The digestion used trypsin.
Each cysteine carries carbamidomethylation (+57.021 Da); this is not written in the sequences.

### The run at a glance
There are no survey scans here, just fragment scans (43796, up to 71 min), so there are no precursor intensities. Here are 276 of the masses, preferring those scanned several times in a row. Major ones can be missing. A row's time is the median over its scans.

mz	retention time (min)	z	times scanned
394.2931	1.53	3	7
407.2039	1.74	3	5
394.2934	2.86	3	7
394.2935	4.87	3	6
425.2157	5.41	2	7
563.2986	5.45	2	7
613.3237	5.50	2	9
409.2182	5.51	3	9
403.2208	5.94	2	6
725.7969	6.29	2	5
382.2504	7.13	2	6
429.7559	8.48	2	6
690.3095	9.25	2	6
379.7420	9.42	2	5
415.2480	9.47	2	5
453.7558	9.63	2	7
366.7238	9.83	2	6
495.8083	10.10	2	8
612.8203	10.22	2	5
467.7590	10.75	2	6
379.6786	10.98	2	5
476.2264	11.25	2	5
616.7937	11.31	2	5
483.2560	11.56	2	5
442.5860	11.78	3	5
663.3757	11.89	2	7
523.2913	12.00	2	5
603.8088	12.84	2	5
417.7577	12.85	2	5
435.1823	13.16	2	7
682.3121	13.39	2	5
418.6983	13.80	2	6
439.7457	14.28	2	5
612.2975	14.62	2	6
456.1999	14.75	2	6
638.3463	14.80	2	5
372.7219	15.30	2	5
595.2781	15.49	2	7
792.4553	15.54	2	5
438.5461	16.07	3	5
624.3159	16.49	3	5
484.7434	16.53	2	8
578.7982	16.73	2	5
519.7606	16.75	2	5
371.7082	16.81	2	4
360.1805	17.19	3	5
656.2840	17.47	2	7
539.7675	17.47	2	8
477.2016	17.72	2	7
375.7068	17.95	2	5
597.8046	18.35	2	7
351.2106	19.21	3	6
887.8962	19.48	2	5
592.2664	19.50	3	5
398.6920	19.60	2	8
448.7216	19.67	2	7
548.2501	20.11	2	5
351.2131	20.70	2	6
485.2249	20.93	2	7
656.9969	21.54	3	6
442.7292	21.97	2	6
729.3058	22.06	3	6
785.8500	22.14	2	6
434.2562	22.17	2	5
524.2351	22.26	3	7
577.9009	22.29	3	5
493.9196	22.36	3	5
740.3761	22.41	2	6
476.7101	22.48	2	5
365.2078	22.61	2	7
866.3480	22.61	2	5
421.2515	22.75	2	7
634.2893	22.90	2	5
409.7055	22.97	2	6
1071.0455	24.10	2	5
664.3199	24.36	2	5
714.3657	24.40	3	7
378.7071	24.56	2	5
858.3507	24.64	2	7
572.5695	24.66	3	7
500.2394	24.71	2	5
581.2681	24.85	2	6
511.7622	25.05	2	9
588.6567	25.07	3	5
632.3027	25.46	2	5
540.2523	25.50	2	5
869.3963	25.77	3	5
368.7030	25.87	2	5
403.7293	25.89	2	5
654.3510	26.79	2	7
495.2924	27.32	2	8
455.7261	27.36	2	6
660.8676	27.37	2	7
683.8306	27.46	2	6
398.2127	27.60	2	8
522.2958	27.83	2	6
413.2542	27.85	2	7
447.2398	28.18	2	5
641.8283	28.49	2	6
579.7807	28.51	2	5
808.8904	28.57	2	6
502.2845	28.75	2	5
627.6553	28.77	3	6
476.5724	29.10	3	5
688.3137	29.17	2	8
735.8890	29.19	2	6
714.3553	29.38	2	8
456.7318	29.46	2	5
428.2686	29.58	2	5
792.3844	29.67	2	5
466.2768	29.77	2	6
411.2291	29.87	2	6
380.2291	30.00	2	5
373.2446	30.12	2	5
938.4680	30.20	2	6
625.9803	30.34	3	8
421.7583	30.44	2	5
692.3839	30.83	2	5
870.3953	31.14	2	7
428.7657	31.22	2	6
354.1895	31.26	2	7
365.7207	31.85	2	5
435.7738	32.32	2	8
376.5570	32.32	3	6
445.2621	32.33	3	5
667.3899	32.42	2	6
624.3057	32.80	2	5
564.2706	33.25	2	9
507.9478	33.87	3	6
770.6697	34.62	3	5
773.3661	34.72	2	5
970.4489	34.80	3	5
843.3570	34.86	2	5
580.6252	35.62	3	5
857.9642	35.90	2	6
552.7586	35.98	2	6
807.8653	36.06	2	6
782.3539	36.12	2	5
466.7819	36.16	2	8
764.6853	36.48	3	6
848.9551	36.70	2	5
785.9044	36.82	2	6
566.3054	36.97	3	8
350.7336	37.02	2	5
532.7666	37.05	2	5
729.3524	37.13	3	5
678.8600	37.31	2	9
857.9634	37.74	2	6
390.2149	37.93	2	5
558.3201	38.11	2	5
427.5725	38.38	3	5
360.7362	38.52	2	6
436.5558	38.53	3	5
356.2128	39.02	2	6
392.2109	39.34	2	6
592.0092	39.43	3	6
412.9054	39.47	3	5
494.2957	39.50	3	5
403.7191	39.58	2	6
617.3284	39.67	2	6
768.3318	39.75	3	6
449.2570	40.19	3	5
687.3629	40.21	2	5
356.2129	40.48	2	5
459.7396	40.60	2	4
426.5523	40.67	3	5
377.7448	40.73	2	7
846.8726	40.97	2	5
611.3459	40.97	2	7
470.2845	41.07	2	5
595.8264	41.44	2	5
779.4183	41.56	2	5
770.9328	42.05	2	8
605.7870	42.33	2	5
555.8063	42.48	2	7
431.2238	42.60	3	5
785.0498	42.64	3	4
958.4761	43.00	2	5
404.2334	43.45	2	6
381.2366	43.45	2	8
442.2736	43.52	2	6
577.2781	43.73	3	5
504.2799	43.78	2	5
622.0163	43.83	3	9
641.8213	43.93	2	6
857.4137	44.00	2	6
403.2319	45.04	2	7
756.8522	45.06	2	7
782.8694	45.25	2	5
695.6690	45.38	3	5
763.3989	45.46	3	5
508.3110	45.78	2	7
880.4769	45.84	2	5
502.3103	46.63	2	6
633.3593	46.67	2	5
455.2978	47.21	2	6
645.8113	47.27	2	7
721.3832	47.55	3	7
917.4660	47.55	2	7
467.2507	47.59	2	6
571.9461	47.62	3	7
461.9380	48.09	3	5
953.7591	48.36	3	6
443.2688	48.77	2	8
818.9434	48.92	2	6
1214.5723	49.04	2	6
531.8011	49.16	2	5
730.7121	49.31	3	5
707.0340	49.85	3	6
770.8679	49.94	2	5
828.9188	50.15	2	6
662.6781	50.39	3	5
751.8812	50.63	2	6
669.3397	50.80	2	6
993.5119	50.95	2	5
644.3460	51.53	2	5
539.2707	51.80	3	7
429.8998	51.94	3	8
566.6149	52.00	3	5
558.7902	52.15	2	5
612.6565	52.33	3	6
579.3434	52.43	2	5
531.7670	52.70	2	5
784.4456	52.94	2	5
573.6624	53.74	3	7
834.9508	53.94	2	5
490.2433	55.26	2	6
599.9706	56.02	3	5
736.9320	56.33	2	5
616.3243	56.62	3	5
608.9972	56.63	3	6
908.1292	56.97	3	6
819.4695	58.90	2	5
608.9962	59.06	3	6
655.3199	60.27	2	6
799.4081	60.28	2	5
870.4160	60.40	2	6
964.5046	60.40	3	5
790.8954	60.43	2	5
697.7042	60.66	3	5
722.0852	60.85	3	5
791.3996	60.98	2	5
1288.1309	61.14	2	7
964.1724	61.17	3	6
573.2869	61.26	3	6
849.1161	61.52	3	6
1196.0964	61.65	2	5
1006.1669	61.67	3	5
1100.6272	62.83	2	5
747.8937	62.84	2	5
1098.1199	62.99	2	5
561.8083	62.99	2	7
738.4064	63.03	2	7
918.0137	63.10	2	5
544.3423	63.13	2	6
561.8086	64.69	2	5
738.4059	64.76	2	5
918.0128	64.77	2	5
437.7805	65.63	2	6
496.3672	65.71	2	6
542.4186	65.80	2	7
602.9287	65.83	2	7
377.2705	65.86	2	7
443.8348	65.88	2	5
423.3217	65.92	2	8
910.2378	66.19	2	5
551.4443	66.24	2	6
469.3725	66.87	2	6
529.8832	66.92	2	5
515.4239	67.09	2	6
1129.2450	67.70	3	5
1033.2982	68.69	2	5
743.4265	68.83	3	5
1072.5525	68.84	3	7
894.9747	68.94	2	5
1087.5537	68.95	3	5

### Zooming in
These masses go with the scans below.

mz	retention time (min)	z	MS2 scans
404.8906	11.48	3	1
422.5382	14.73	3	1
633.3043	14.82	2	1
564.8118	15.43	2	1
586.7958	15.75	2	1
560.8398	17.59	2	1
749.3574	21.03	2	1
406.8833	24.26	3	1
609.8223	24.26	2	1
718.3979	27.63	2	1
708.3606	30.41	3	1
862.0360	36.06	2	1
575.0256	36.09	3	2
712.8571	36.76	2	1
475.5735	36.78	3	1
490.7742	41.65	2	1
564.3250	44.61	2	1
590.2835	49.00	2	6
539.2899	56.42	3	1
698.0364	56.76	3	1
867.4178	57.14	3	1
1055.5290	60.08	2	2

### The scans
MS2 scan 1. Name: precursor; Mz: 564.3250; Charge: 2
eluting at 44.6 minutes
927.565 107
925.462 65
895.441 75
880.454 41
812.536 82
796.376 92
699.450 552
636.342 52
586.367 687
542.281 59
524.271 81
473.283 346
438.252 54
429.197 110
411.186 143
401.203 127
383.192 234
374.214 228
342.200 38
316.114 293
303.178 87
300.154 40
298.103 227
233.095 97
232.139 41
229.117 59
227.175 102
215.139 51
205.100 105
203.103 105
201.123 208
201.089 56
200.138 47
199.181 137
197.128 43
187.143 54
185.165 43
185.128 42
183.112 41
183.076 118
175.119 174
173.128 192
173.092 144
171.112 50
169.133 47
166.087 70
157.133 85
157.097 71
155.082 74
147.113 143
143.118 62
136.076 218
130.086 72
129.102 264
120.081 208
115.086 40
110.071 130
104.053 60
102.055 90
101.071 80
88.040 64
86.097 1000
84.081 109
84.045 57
Assignment: EADIIIVAAGR
Probability correct: 0.99
Matched peaks: 86.097: imm(L/I), 586.367: y6, 699.450: y7, 473.283: y5, 316.114: b3, 374.214: y4, 298.103: b3-H2O, 201.123: internal-DI-CO, 175.119: y1, 173.092: a2, 411.186: b4-H2O, 199.181: internal-II-CO, 401.203: a4, 183.076: b2-H2O, 429.197: b4, 927.565: y9, 227.175: internal-II, 102.055: a1, 303.178: y3, 812.536: y8, 524.271: b5-H2O, 88.040: imm(D), 143.118: internal-VA-CO, 542.281: b5, 229.117: internal-DI, 84.045: imm(E-H2O), 201.089: b2, 171.112: internal-VA, 232.139: y2, 300.154: internal-ADI, 342.200: internal-DII

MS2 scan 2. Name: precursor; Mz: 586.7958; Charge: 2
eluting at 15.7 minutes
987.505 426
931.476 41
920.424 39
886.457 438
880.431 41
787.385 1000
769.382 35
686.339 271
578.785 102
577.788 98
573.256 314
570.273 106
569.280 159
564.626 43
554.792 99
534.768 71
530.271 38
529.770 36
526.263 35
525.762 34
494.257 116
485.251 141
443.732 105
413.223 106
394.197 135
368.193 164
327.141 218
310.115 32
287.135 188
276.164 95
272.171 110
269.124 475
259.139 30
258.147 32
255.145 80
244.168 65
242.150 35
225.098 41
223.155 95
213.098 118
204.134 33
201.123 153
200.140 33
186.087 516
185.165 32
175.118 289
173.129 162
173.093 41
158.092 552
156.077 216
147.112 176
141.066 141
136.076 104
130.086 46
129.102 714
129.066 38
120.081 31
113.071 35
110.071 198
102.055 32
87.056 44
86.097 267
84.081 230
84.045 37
Assignment: NATVTICHTR
Probability correct: 0.99
Matched peaks: 787.385: y6, 158.092: a2, 186.087: b2, 269.124: b3-H2O, 886.457: y7, 987.505: y8, 573.256: y4, 175.118: y1, 686.339: y5, 86.097: imm(L/I), 110.071: imm(H), 287.135: b3, 368.193: b4-H2O, 173.129: internal-TV-CO, 201.123: internal-TV, 485.251: y8-H2O++, 394.197: y6++, 494.257: y8++, 413.223: y3, 443.732: y7++, 577.788: precursor-H2O++, 276.164: y2, 87.056: a1, 173.093: internal-AT, 530.271: y9++ 13C, 529.770: y9++, 769.382: y6-H2O, 259.139: a3

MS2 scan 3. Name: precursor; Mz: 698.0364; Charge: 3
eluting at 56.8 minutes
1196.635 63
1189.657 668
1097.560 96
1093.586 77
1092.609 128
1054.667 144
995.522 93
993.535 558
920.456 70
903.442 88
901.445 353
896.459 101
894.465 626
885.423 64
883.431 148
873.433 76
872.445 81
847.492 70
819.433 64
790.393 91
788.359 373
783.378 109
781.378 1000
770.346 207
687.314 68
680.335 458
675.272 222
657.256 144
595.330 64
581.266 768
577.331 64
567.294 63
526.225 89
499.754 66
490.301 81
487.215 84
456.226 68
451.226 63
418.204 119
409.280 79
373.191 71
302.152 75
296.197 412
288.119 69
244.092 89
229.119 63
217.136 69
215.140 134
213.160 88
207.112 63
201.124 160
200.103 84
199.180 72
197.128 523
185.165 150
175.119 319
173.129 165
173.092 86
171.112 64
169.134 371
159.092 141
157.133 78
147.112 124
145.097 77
Assignment: TADQAGMIIPVVITVYQDR picked at isotope +2
Probability correct: 0.99
Matched peaks: 781.378: y6, 581.266: y4, 1189.657: y10, 894.465: y7, 993.535: y8, 197.128: internal-PV, 680.335: y5, 296.197: internal-PVV, 788.359: b8, 169.134: internal-PV-CO, 901.445: b9, 175.119: y1, 675.272: b7, 770.346: b8-H2O, 173.129: internal-TV-CO, 201.124: internal-TV, 185.165: internal-VI-CO, 883.431: b9-H2O, 215.140: internal-IT, 1092.609: y9, 418.204: y3, 1097.560: b11, 244.092: internal-DQ, 526.225: b6-H2O, 213.160: internal-VI, 173.092: b2, 200.103: internal-QA, 487.215: b5, 409.280: internal-IPVV, 145.097: a2, 302.152: internal-GMI, 373.191: internal-AGMI, 288.119: b3, 595.330: y10++, 1196.635: b12

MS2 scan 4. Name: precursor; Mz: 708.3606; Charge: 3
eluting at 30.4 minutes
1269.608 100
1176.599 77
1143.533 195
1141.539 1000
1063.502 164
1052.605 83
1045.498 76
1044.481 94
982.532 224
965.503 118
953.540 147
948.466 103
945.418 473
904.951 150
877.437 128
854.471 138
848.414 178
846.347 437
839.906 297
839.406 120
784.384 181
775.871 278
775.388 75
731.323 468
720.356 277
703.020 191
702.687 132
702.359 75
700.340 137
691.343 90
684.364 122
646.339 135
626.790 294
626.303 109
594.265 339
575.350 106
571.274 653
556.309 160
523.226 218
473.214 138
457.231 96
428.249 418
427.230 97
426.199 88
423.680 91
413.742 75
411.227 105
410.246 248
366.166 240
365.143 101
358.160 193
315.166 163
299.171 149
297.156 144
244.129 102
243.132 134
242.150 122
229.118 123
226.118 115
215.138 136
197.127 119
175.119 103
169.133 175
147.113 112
Assignment: ADKLQQGLQPVVDHATCSR
Probability correct: 0.99
Matched peaks: 1141.539: y10, 571.274: y10++, 945.418: y8, 731.323: y6, 846.347: y7, 428.249: b4, 594.265: y5, 839.906: y15-NH3++, 626.790: y11-NH3++, 775.871: y14-NH3++, 720.356: y13++, 366.166: y6++, 982.532: b9, 523.226: y4, 703.020: precursor-NH3+++ 13C, 784.384: y14++, 848.414: y15++, 169.133: internal-PV-CO, 315.166: b3, 556.309: b5, 904.951: y16++, 299.171: internal-QGL, 297.156: b3-H2O, 854.471: b8, 473.214: y8++, 646.339: y17+++, 702.687: precursor-NH3+++, 684.364: b6, 242.150: internal-LQ, 839.406: y15-H2O++, 197.127: internal-PV, 965.503: b9-NH3, 226.118: internal-QP, 626.303: y11-H2O++, 411.227: b4-NH3, 175.119: y1, 244.129: internal-DK, 1269.608: y11, 427.230: internal-LQQG, 1044.481: y9, 423.680: y7++, 775.388: y14-H2O++, 702.359: precursor-H2O+++

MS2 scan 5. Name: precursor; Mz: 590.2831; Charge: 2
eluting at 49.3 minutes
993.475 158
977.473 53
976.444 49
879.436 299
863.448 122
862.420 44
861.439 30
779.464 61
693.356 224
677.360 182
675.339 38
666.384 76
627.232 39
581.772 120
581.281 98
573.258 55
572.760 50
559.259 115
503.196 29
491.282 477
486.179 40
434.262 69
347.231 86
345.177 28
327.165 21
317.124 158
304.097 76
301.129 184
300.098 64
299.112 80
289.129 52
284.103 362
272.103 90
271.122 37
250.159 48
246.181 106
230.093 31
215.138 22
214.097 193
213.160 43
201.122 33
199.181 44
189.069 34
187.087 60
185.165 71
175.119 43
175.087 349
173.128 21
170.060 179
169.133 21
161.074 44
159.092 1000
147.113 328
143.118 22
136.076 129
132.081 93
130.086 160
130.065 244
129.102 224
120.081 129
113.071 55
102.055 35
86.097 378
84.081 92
Assignment: WNW[+15.9949]WGSTVK
Probability correct: 0.70
Other candidates: something else (0.30)
Matched peaks: 159.092: imm(W), 491.282: y5, 284.103: b2-NH3, 147.113: y1, 879.436: y7, 129.102: y1-H2O, 301.129: b2, 677.360: y6, 130.086: y1-NH3, 317.124: internal-NW[+15.9949], 993.475: y8, 581.772: precursor-NH3++, 246.181: y2, 581.281: precursor-H2O++, 84.081: imm(K-NH3), 347.231: y3, 434.262: y4, 289.129: internal-NW[+15.9949]-CO, 976.444: y8-NH3, 486.179: b3-NH3, 201.122: internal-TV, 345.177: internal-GSTV, 173.128: internal-TV-CO

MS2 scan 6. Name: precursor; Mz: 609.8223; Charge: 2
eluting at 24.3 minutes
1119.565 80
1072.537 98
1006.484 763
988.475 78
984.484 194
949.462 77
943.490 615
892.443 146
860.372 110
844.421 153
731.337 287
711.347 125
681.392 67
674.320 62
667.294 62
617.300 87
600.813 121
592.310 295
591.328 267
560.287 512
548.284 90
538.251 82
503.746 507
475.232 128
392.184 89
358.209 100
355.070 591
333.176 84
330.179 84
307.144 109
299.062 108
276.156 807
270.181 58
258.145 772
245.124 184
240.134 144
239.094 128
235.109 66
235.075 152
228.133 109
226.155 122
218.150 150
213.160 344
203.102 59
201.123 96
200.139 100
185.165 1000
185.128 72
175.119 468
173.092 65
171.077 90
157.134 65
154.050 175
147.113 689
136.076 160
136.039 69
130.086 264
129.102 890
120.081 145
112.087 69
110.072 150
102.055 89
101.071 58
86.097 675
Assignment: VLGGPKEFDEK
Probability correct: 0.99
Matched peaks: 185.165: a2, 129.102: y1-H2O, 276.156: y2, 258.145: y2-H2O, 1006.484: y9, 147.113: y1, 86.097: imm(L/I), 943.490: b9, 560.287: y10++, 503.746: y9++, 213.160: b2, 130.086: y1-NH3, 892.443: y7, 120.081: imm(F), 475.232: y8++, 226.155: internal-PK, 600.813: precursor-H2O++, 228.133: internal-LGG, 1072.537: b10, 102.055: imm(E), 538.251: y4, 1119.565: y10, 988.475: y9-H2O, 949.462: y8, 681.392: b7, 667.294: y5, 270.181: b3

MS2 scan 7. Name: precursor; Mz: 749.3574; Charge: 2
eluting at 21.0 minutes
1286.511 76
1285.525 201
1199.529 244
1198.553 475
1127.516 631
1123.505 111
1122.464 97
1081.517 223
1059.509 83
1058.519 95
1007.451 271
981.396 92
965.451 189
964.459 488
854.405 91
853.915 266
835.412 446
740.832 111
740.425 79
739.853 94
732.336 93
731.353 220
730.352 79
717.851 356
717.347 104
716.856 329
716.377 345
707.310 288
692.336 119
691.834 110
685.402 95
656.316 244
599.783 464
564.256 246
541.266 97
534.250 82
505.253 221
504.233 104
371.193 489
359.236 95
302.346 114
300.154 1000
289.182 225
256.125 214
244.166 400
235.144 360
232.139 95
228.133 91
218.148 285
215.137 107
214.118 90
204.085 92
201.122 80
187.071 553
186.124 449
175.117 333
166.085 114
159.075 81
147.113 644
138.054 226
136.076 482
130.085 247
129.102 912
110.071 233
Assignment: DALAYEKSDSEAAK
Probability correct: 0.99
Matched peaks: 300.154: b3, 129.102: y1-H2O, 147.113: y1, 1127.516: y10, 187.071: b2, 371.193: b4, 964.459: y9, 136.076: imm(Y), 1198.553: y11, 599.783: y11++, 835.412: y8, 707.310: y7, 218.148: y2, 130.085: y1-NH3, 564.256: y10++, 656.316: y12++, 289.182: y3, 505.253: y5, 692.336: y13++ 13C, 740.832: precursor-NH3++, 691.834: y13++, 534.250: b5, 159.075: a2, 201.122: y2-NH3

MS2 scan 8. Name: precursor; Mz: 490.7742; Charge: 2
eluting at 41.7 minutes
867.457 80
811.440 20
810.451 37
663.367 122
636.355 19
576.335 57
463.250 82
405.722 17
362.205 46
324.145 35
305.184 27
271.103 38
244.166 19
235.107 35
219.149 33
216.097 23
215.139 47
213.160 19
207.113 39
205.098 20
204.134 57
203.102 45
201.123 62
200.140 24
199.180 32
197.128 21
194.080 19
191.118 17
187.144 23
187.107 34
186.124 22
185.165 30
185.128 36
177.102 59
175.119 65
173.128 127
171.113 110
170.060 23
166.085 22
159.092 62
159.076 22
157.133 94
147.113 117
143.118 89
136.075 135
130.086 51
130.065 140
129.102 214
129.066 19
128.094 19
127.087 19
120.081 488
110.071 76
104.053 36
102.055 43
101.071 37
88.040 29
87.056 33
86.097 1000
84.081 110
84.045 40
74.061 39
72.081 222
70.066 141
Assignment: LGFSLTGTGK
Probability correct: 0.99
Matched peaks: 86.097: imm(L/I), 120.081: imm(F), 129.102: y1-H2O, 173.128: internal-SL-CO, 663.367: y7, 147.113: y1, 171.113: b2, 84.081: imm(K-NH3), 143.118: a2, 463.250: y5, 867.457: y9, 201.123: internal-SL, 177.102: internal-GF-CO, 576.335: y6, 204.134: y2, 130.086: y1-NH3, 215.139: internal-LT, 362.205: y4, 207.113: internal-FS-CO, 74.061: imm(T), 235.107: internal-FS, 187.107: y2-NH3, 305.184: y3, 216.097: internal-GTG, 187.144: internal-LT-CO, 159.076: internal-TG, 186.124: y2-H2O, 197.128: internal-LT-H2O, 205.098: internal-GF, 405.722: y8++

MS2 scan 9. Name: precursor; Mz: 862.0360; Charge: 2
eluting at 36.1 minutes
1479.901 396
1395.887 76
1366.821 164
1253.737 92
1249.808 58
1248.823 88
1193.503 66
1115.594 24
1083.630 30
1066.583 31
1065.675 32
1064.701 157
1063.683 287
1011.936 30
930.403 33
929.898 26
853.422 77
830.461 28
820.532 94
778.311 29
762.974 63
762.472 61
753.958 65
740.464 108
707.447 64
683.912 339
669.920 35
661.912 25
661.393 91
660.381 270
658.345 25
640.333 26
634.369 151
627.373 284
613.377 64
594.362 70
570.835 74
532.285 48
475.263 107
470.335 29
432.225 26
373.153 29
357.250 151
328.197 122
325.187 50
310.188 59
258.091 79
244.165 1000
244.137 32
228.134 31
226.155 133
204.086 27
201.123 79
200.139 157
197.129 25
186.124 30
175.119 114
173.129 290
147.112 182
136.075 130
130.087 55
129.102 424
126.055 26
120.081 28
Assignment: AKQFGKPVQVGIIIPK
Probability correct: 0.99
Matched peaks: 244.165: y2, 129.102: y1-H2O, 1479.901: b14, 683.912: b13++, 1063.683: y10, 627.373: b12++, 660.381: b6, 147.112: y1, 1366.821: b13, 200.139: b2, 357.250: y3, 226.155: y2-H2O, 328.197: b3, 740.464: b14++, 475.263: b4, 1253.737: b12, 1248.823: y12, 1395.887: y13, 570.835: b11++, 594.362: internal-PVQVGI, 753.958: y14-NH3++, 762.974: y14++ 13C, 762.472: y14++, 310.188: b3-H2O, 130.087: y1-NH3, 325.187: internal-PVQ, 532.285: b5, 228.134: internal-VQ, 1083.630: b10, 186.124: internal-GK, 470.335: y4, 120.081: imm(F), 197.129: internal-PV

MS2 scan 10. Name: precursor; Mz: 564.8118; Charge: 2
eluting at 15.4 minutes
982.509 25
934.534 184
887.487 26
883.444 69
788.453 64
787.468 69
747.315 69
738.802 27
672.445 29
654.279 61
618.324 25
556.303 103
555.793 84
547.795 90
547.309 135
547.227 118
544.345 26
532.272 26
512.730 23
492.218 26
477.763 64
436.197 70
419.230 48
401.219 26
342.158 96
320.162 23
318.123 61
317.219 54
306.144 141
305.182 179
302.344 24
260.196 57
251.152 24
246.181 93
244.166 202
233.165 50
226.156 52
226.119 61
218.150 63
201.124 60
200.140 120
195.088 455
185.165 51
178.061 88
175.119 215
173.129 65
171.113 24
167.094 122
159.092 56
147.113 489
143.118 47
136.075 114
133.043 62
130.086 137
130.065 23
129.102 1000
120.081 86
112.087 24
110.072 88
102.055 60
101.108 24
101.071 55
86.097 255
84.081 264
Assignment: GHFDKAGVAVK
Probability correct: 0.99
Matched peaks: 129.102: y1-H2O, 147.113: y1, 195.088: b2, 84.081: imm(K-NH3), 934.534: y9, 130.086: y1-NH3, 167.094: a2, 556.303: precursor-NH3++, 342.158: b3, 246.181: y2, 110.072: imm(H), 120.081: imm(F), 883.444: b9, 787.468: y8, 317.219: y3, 672.445: y7, 544.345: y6, 982.509: b10, 101.108: imm(K)

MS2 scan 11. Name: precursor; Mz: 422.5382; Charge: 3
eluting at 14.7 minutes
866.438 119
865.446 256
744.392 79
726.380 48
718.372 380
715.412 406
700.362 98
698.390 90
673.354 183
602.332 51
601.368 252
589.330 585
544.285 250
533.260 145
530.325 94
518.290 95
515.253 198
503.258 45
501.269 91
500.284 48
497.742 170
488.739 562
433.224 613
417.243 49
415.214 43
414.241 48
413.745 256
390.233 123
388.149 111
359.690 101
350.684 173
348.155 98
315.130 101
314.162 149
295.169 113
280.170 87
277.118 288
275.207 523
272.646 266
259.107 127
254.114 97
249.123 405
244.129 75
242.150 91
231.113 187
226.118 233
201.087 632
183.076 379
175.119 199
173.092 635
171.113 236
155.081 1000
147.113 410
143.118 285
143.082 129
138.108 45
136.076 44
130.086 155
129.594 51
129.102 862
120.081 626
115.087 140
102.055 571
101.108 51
Assignment: EAAEFEAQDKK
Probability correct: 0.99
Matched peaks: 129.102: y1-H2O, 173.092: a2, 201.087: b2, 120.081: imm(F), 433.224: y7++, 589.330: y5, 102.055: a1, 488.739: y8-H2O++, 275.207: y2, 147.113: y1, 249.123: internal-EF-CO, 718.372: y6, 183.076: b2-H2O, 277.118: internal-EF, 865.446: y7, 350.684: y6-H2O++, 497.742: y8++, 130.086: y1-NH3, 533.260: y9++, 115.087: internal-AA-CO, 143.082: internal-AA, 259.107: internal-EF-H2O, 390.233: y3, 295.169: y5++, 359.690: y6++, 315.130: internal-AQD, 700.362: y6-H2O, 348.155: internal-AEF, 254.114: b3-H2O, 518.290: y4, 501.269: y4-NH3, 244.129: a3, 101.108: imm(K), 129.594: y2-NH3++, 500.284: y4-H2O, 138.108: y2++

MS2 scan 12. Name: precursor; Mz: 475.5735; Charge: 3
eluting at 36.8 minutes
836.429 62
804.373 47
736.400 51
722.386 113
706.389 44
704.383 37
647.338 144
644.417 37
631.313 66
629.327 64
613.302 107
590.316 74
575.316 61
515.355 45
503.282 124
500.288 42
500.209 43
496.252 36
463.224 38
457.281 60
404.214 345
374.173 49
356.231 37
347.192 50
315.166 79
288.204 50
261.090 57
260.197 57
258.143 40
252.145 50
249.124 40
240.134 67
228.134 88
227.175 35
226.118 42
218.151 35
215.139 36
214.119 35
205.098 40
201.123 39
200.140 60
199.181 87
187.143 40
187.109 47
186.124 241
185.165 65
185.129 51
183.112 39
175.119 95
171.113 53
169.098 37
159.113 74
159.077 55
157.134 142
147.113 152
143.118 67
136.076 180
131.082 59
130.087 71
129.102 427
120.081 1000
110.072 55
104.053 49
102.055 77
Assignment: EKMELFGSVGKAE
Probability correct: 0.99
Matched peaks: 120.081: imm(F), 404.214: y4, 186.124: internal-GK, 647.338: y7, 503.282: y5, 613.302: b5-H2O, 315.166: y7-H2O++, 102.055: a1, 159.113: internal-SV-CO, 590.316: y6, 240.134: b2-H2O, 631.313: b5, 629.327: y7-H2O, 200.140: internal-KA, 261.090: internal-ME, 252.145: y5++, 347.192: y3, 104.053: imm(M), 374.173: internal-MEL, 187.109: internal-SV, 205.098: internal-FG, 258.143: b2, 356.231: internal-VGKA, 169.098: internal-SV-H2O

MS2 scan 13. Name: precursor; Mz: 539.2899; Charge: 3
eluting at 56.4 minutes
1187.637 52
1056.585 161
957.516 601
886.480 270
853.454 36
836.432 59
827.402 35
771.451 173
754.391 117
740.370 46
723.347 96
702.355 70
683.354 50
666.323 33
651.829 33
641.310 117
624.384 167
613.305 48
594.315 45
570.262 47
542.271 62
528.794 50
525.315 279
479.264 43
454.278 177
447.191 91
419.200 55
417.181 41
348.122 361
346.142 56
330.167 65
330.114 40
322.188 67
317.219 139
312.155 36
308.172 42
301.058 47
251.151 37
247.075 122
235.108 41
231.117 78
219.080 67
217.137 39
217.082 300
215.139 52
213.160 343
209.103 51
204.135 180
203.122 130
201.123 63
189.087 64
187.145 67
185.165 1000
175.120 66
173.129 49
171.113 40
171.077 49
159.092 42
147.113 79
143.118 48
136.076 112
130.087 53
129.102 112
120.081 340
Assignment: VLTDMVADFVAHIGK
Probability correct: 0.99
Matched peaks: 185.165: a2, 957.516: y9, 348.122: internal-TDM, 213.160: b2, 120.081: imm(F), 217.082: internal-TD, 525.315: y5, 886.480: y8, 204.135: y2, 454.278: y4, 771.451: y7, 624.384: y6, 1056.585: y10, 317.219: y3, 203.122: internal-MV-CO, 247.075: internal-DM, 129.102: y1-H2O, 447.191: internal-TDMV, 147.113: y1, 231.117: internal-MV, 702.355: y13++, 219.080: internal-DM-CO, 187.145: internal-LT-CO, 322.188: internal-AHI, 330.167: internal-LTD, 189.087: internal-TD-CO, 542.271: b5-H2O, 346.142: internal-DMV, 130.087: y1-NH3, 215.139: internal-LT, 209.103: internal-AH, 528.794: y10++, 143.118: internal-VA-CO, 594.315: y11++, 479.264: y9++, 308.172: internal-VAH, 417.181: internal-DMVA, 330.114: internal-TDM-H2O, 171.113: internal-VA, 251.151: internal-HI, 312.155: internal-LTD-H2O, 827.402: b8-H2O, 651.829: y12++

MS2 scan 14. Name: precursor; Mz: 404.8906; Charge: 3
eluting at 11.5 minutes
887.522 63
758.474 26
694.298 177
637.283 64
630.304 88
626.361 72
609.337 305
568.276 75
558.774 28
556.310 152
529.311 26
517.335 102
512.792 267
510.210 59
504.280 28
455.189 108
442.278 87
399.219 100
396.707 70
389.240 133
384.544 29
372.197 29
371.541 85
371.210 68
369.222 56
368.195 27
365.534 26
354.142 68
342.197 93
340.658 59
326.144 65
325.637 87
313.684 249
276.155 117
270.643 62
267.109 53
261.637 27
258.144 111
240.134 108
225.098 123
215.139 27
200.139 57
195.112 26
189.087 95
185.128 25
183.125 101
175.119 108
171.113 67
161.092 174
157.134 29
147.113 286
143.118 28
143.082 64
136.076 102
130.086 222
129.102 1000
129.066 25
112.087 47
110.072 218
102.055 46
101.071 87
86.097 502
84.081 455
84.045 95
Assignment: TSHEIQKIEK
Probability correct: 0.99
Matched peaks: 129.102: y1-H2O, 86.097: imm(L/I), 84.081: imm(K-NH3), 147.113: y1, 512.792: y8++, 130.086: y1-NH3, 110.072: imm(H), 161.092: a2, 556.310: y9++, 389.240: y3, 276.155: y2, 258.144: y2-H2O, 455.189: b4, 517.335: y4, 399.219: precursor-NH3+++, 84.045: imm(E-H2O), 189.087: b2, 342.197: y8+++, 101.071: imm(Q), 568.276: b5, 354.142: internal-SHE, 371.210: y9+++, 326.144: b3, 887.522: y7, 102.055: imm(E), 504.280: y8-NH3++, 758.474: y6

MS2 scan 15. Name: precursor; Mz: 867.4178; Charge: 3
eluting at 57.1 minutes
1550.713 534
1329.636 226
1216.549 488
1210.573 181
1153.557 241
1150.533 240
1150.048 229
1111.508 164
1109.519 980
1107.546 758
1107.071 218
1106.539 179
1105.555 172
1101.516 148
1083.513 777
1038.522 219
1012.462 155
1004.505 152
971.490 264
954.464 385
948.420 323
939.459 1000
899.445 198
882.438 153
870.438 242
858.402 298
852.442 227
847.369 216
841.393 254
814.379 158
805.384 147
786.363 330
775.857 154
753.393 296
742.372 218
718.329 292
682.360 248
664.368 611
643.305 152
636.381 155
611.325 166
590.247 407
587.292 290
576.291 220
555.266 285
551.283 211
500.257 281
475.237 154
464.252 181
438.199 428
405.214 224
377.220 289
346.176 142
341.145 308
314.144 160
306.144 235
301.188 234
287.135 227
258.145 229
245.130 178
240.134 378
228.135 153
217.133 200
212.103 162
Assignment: QMLEELNIPFTEDVGEAAFYGPK picked at isotope +2
Probability correct: 0.98
Matched peaks: 939.459: y9, 590.247: internal-PFTED, 954.464: b8-NH3, 858.402: b7, 753.393: y7, 971.490: b8, 682.360: y6, 1153.557: y11, 301.188: y3, 1038.522: y10, 464.252: y4, 611.325: y5, 814.379: y15++, 882.438: y8, 805.384: y15-H2O++, 346.176: internal-PFT

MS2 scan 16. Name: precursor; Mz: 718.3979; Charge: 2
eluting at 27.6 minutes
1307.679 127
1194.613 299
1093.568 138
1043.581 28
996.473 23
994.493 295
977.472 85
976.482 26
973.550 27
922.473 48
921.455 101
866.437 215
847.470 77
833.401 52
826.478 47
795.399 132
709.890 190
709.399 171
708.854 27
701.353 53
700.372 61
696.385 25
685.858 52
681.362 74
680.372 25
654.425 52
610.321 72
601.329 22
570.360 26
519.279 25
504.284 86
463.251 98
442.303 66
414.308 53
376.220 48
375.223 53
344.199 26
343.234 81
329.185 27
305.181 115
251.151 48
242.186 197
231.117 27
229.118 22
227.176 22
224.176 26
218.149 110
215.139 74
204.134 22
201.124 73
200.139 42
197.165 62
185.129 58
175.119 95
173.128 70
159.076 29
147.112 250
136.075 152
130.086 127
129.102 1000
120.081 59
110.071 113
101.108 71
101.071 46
Assignment: KLTVQANAFSASAK
Probability correct: 0.99
Matched peaks: 129.102: y1-H2O, 1194.613: y12, 994.493: y10, 147.112: y1, 866.437: y9, 242.186: b2, 709.890: precursor-NH3++, 709.399: precursor-H2O++, 1093.568: y11, 795.399: y8, 130.086: y1-NH3, 305.181: y3, 218.149: y2, 463.251: y5, 977.472: y10-NH3, 343.234: b3, 681.362: y7, 215.139: internal-LT, 201.124: y2-NH3, 610.321: y6, 101.108: a1, 442.303: b4, 120.081: imm(F), 414.308: a4, 376.220: y4, 826.478: b8, 101.071: imm(Q), 200.139: y2-H2O, 159.076: internal-SA, 973.550: b9, 329.185: internal-TVQ, 570.360: b5, 976.482: y10-H2O, 224.176: b2-H2O

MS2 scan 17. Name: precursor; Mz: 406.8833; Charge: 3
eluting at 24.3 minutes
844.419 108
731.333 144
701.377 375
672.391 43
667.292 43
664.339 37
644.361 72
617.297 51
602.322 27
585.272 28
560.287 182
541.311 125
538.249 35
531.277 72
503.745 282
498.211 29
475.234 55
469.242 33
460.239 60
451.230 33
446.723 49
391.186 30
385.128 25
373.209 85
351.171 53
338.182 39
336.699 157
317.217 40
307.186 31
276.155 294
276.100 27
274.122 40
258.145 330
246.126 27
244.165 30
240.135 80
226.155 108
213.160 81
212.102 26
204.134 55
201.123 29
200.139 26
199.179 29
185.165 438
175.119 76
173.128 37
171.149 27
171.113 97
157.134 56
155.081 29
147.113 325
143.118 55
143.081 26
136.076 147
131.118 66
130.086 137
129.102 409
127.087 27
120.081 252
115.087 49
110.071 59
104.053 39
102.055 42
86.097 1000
The same neutral mass as scan 6, in a different charge state and at about the same time. The peaks in common include scan 6's b2, y1, y2, y4, y5, y8++, y9++ and y10++.
Assignment: VLGGPKEFDEK
Probability correct: 0.99
Matched peaks: 86.097: imm(L/I), 185.165: a2, 129.102: y1-H2O, 258.145: y2-H2O, 147.113: y1, 276.155: y2, 503.745: y9++, 120.081: imm(F), 560.287: y10++, 130.086: y1-NH3, 226.155: internal-PK, 171.113: internal-LG, 213.160: b2, 475.234: y8++, 143.118: internal-LG-CO, 446.723: y7++, 667.292: y5, 102.055: imm(E), 538.249: y4, 391.186: y3, 155.081: internal-GP, 127.087: internal-GP-CO, 212.102: internal-GGP

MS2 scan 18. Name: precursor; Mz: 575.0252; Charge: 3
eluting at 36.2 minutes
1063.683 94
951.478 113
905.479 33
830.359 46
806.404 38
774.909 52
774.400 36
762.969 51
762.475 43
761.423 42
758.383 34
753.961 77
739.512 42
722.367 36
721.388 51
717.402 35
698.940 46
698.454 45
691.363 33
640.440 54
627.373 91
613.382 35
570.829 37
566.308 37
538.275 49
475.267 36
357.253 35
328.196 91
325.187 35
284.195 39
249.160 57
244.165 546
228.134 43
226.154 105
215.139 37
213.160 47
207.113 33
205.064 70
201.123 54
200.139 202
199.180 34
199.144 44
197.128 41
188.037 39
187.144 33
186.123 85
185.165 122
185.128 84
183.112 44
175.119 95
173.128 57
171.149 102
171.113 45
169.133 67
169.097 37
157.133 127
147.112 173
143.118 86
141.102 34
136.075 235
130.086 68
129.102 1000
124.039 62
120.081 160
The same neutral mass as scan 9, in a different charge state and at about the same time. Recurring here: that scan's b4, b11++, b12++, y1, y2, y3, y10 and y14++.
Assignment: AKQFGKPVQVGIIIPK
Probability correct: 0.99
Matched peaks: 129.102: y1-H2O, 244.165: y2, 200.139: b2, 147.112: y1, 120.081: imm(F), 226.154: y2-H2O, 1063.683: y10, 627.373: b12++, 328.196: b3, 753.961: y14-NH3++, 130.086: y1-NH3, 640.440: y6, 183.112: b2-NH3, 762.475: y14++, 739.512: y7, 284.195: internal-GII, 570.829: b11++, 475.267: b4, 357.253: y3, 325.187: internal-PVQ

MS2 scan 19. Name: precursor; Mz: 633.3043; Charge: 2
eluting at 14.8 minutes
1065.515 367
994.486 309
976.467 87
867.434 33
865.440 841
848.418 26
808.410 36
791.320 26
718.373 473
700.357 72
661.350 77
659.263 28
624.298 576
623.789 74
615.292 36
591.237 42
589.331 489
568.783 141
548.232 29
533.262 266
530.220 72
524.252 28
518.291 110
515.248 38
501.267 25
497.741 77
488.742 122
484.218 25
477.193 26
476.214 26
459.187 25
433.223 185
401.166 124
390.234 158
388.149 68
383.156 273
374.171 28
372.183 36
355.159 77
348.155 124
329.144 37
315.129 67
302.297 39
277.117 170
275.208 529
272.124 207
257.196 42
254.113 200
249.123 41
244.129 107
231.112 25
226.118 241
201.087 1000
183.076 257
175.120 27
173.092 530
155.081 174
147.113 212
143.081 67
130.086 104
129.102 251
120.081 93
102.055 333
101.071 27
The same neutral mass as scan 11, in a different charge state and at about the same time. The peaks in common include scan 11's y3, y4, y5, y6, y7, y7++, y8++ and y9++.
Assignment: EAAEFEAQDKK
Probability correct: 0.99
Matched peaks: 201.087: b2, 865.440: y7, 624.298: precursor-H2O++, 173.092: a2, 275.208: y2, 589.331: y5, 718.373: y6, 1065.515: y9, 102.055: a1, 994.486: y8, 383.156: b4-H2O, 533.262: y9++, 183.076: b2-H2O, 129.102: y1-H2O, 147.113: y1, 272.124: b3, 254.113: b3-H2O, 433.223: y7++, 277.117: internal-EF, 390.234: y3, 568.783: y10++, 348.155: internal-AEF, 401.166: b4, 488.742: y8-H2O++, 518.291: y4, 244.129: a3, 130.086: y1-NH3, 120.081: imm(F), 976.467: y8-H2O, 497.741: y8++, 530.220: b5-H2O, 700.357: y6-H2O, 315.129: internal-AQD, 143.081: internal-AA, 257.196: y2-H2O, 249.123: internal-EF-CO, 329.144: internal-EAQ, 548.232: b5, 524.252: y9-H2O++, 659.263: b6-H2O, 101.071: imm(Q), 476.214: internal-FEAQ, 848.418: y7-NH3, 501.267: y4-NH3

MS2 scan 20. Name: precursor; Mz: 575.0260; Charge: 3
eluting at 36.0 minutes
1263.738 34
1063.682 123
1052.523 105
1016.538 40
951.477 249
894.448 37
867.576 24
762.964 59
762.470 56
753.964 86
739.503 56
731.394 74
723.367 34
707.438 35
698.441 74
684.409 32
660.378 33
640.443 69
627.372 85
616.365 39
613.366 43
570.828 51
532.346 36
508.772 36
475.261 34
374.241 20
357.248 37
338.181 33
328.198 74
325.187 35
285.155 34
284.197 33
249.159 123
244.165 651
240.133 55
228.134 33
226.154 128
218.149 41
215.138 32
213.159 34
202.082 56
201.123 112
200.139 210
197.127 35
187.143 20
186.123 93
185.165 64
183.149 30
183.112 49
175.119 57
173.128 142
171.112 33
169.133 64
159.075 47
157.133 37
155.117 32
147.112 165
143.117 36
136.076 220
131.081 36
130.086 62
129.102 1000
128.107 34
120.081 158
Same neutral mass as scan 9, at another charge and at about the same time. Shared peaks include scan 9's b6, b11++, b12++, y1, y2, y3, y10 and y14++.
Assignment: AKQFGKPVQVGIIIPK
Probability correct: 0.99
Matched peaks: 129.102: y1-H2O, 244.165: y2, 200.139: b2, 147.112: y1, 120.081: imm(F), 226.154: y2-H2O, 1063.682: y10, 753.964: y14-NH3++, 627.372: b12++, 698.441: y13++, 328.198: b3, 640.443: y6, 130.086: y1-NH3, 739.503: y7, 762.470: y14++, 570.828: b11++, 183.112: b2-NH3, 357.248: y3, 532.346: y10++, 325.187: internal-PVQ, 285.155: internal-QVG, 475.261: b4, 660.378: b6, 284.197: internal-GII, 867.576: y8

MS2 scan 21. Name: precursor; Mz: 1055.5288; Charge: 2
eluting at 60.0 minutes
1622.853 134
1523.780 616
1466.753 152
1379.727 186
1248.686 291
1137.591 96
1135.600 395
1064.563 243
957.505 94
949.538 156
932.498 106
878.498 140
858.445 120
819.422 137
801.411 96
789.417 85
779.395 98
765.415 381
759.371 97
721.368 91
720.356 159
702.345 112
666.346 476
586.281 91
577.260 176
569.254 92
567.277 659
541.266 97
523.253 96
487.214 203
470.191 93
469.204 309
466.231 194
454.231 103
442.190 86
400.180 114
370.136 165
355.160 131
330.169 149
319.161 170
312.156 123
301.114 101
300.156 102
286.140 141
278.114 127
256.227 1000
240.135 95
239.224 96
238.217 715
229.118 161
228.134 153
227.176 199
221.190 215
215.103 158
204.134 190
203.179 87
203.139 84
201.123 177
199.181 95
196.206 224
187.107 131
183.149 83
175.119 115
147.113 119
Assignment: no confident match

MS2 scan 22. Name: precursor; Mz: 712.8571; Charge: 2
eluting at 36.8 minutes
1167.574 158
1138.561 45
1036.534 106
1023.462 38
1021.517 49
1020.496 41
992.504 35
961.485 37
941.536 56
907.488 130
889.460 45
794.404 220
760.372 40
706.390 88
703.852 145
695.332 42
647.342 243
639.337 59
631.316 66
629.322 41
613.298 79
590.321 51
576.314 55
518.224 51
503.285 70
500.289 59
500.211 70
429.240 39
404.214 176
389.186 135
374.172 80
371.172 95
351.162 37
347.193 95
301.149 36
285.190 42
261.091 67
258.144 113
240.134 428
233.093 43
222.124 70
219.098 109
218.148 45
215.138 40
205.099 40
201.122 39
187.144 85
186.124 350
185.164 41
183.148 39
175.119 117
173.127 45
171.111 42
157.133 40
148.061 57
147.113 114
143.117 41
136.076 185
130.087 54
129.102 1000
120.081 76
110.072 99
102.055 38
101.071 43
The same neutral mass as scan 12, in a different charge state and at about the same time. Recurring here: scan 12's b2, b5, y3, y4, y5, y6 and y7.
Assignment: EKMELFGSVGKAE
Probability correct: 0.99
Matched peaks: 240.134: b2-H2O, 186.124: internal-GK, 647.342: y7, 794.404: y8, 404.214: y4, 1167.574: y11, 703.852: precursor-H2O++, 389.186: b3, 907.488: y9, 258.144: b2, 219.098: y2, 1036.534: y10, 371.172: b3-H2O, 347.193: y3, 374.172: internal-MEL, 613.298: b5-H2O, 120.081: imm(F), 503.285: y5, 500.211: b4-H2O, 261.091: internal-ME, 631.316: b5, 639.337: b12++, 148.061: y1, 590.321: y6, 518.224: b4, 1021.517: b9, 285.190: internal-VGK, 629.322: y7-H2O, 205.099: internal-FG, 760.372: b6-H2O, 102.055: a1, 301.149: internal-GSVG

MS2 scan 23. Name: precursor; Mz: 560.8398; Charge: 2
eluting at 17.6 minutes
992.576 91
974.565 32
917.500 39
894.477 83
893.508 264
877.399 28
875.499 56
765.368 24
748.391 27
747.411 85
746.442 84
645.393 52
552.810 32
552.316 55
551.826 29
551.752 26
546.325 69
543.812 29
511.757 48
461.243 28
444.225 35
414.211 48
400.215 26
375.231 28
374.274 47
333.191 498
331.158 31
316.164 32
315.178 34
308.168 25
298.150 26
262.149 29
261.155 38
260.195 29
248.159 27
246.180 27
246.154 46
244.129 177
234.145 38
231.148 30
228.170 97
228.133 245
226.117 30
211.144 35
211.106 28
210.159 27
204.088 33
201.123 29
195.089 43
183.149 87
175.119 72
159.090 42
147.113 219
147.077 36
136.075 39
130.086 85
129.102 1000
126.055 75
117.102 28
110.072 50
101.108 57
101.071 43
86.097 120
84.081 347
Assignment: KVFTVGDKVK
Probability correct: 0.99
Matched peaks: 129.102: y1-H2O, 84.081: imm(K-NH3), 893.508: y8, 147.113: y1, 228.170: b2, 992.576: y9, 130.086: y1-NH3, 746.442: y7, 546.325: y5, 101.108: a1, 875.499: b8, 645.393: y6, 374.274: y3, 211.144: b2-NH3, 974.565: b9, 210.159: b2-H2O, 246.180: y2

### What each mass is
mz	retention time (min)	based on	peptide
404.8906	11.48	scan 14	TSHEIQKIEK
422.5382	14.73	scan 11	EAAEFEAQDKK
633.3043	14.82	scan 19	EAAEFEAQDKK
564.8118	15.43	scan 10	GHFDKAGVAVK
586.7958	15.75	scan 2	NATVTICHTR
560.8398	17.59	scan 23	KVFTVGDKVK
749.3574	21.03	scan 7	DALAYEKSDSEAAK
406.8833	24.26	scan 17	VLGGPKEFDEK
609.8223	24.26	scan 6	VLGGPKEFDEK
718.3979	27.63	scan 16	KLTVQANAFSASAK
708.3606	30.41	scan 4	ADKLQQGLQPVVDHATCSR
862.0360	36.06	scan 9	AKQFGKPVQVGIIIPK
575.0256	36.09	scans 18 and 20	AKQFGKPVQVGIIIPK
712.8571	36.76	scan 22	EKMELFGSVGKAE
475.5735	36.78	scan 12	EKMELFGSVGKAE
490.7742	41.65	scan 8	LGFSLTGTGK
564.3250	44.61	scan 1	EADIIIVAAGR
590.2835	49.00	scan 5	WNW[+15.9949]WGSTVK (uncertain)
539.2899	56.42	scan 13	VLTDMVADFVAHIGK
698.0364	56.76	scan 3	TADQAGMIIPVVITVYQDR picked at isotope +2
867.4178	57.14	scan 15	QMLEELNIPFTEDVGEAAFYGPK picked at isotope +2
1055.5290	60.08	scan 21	not assigned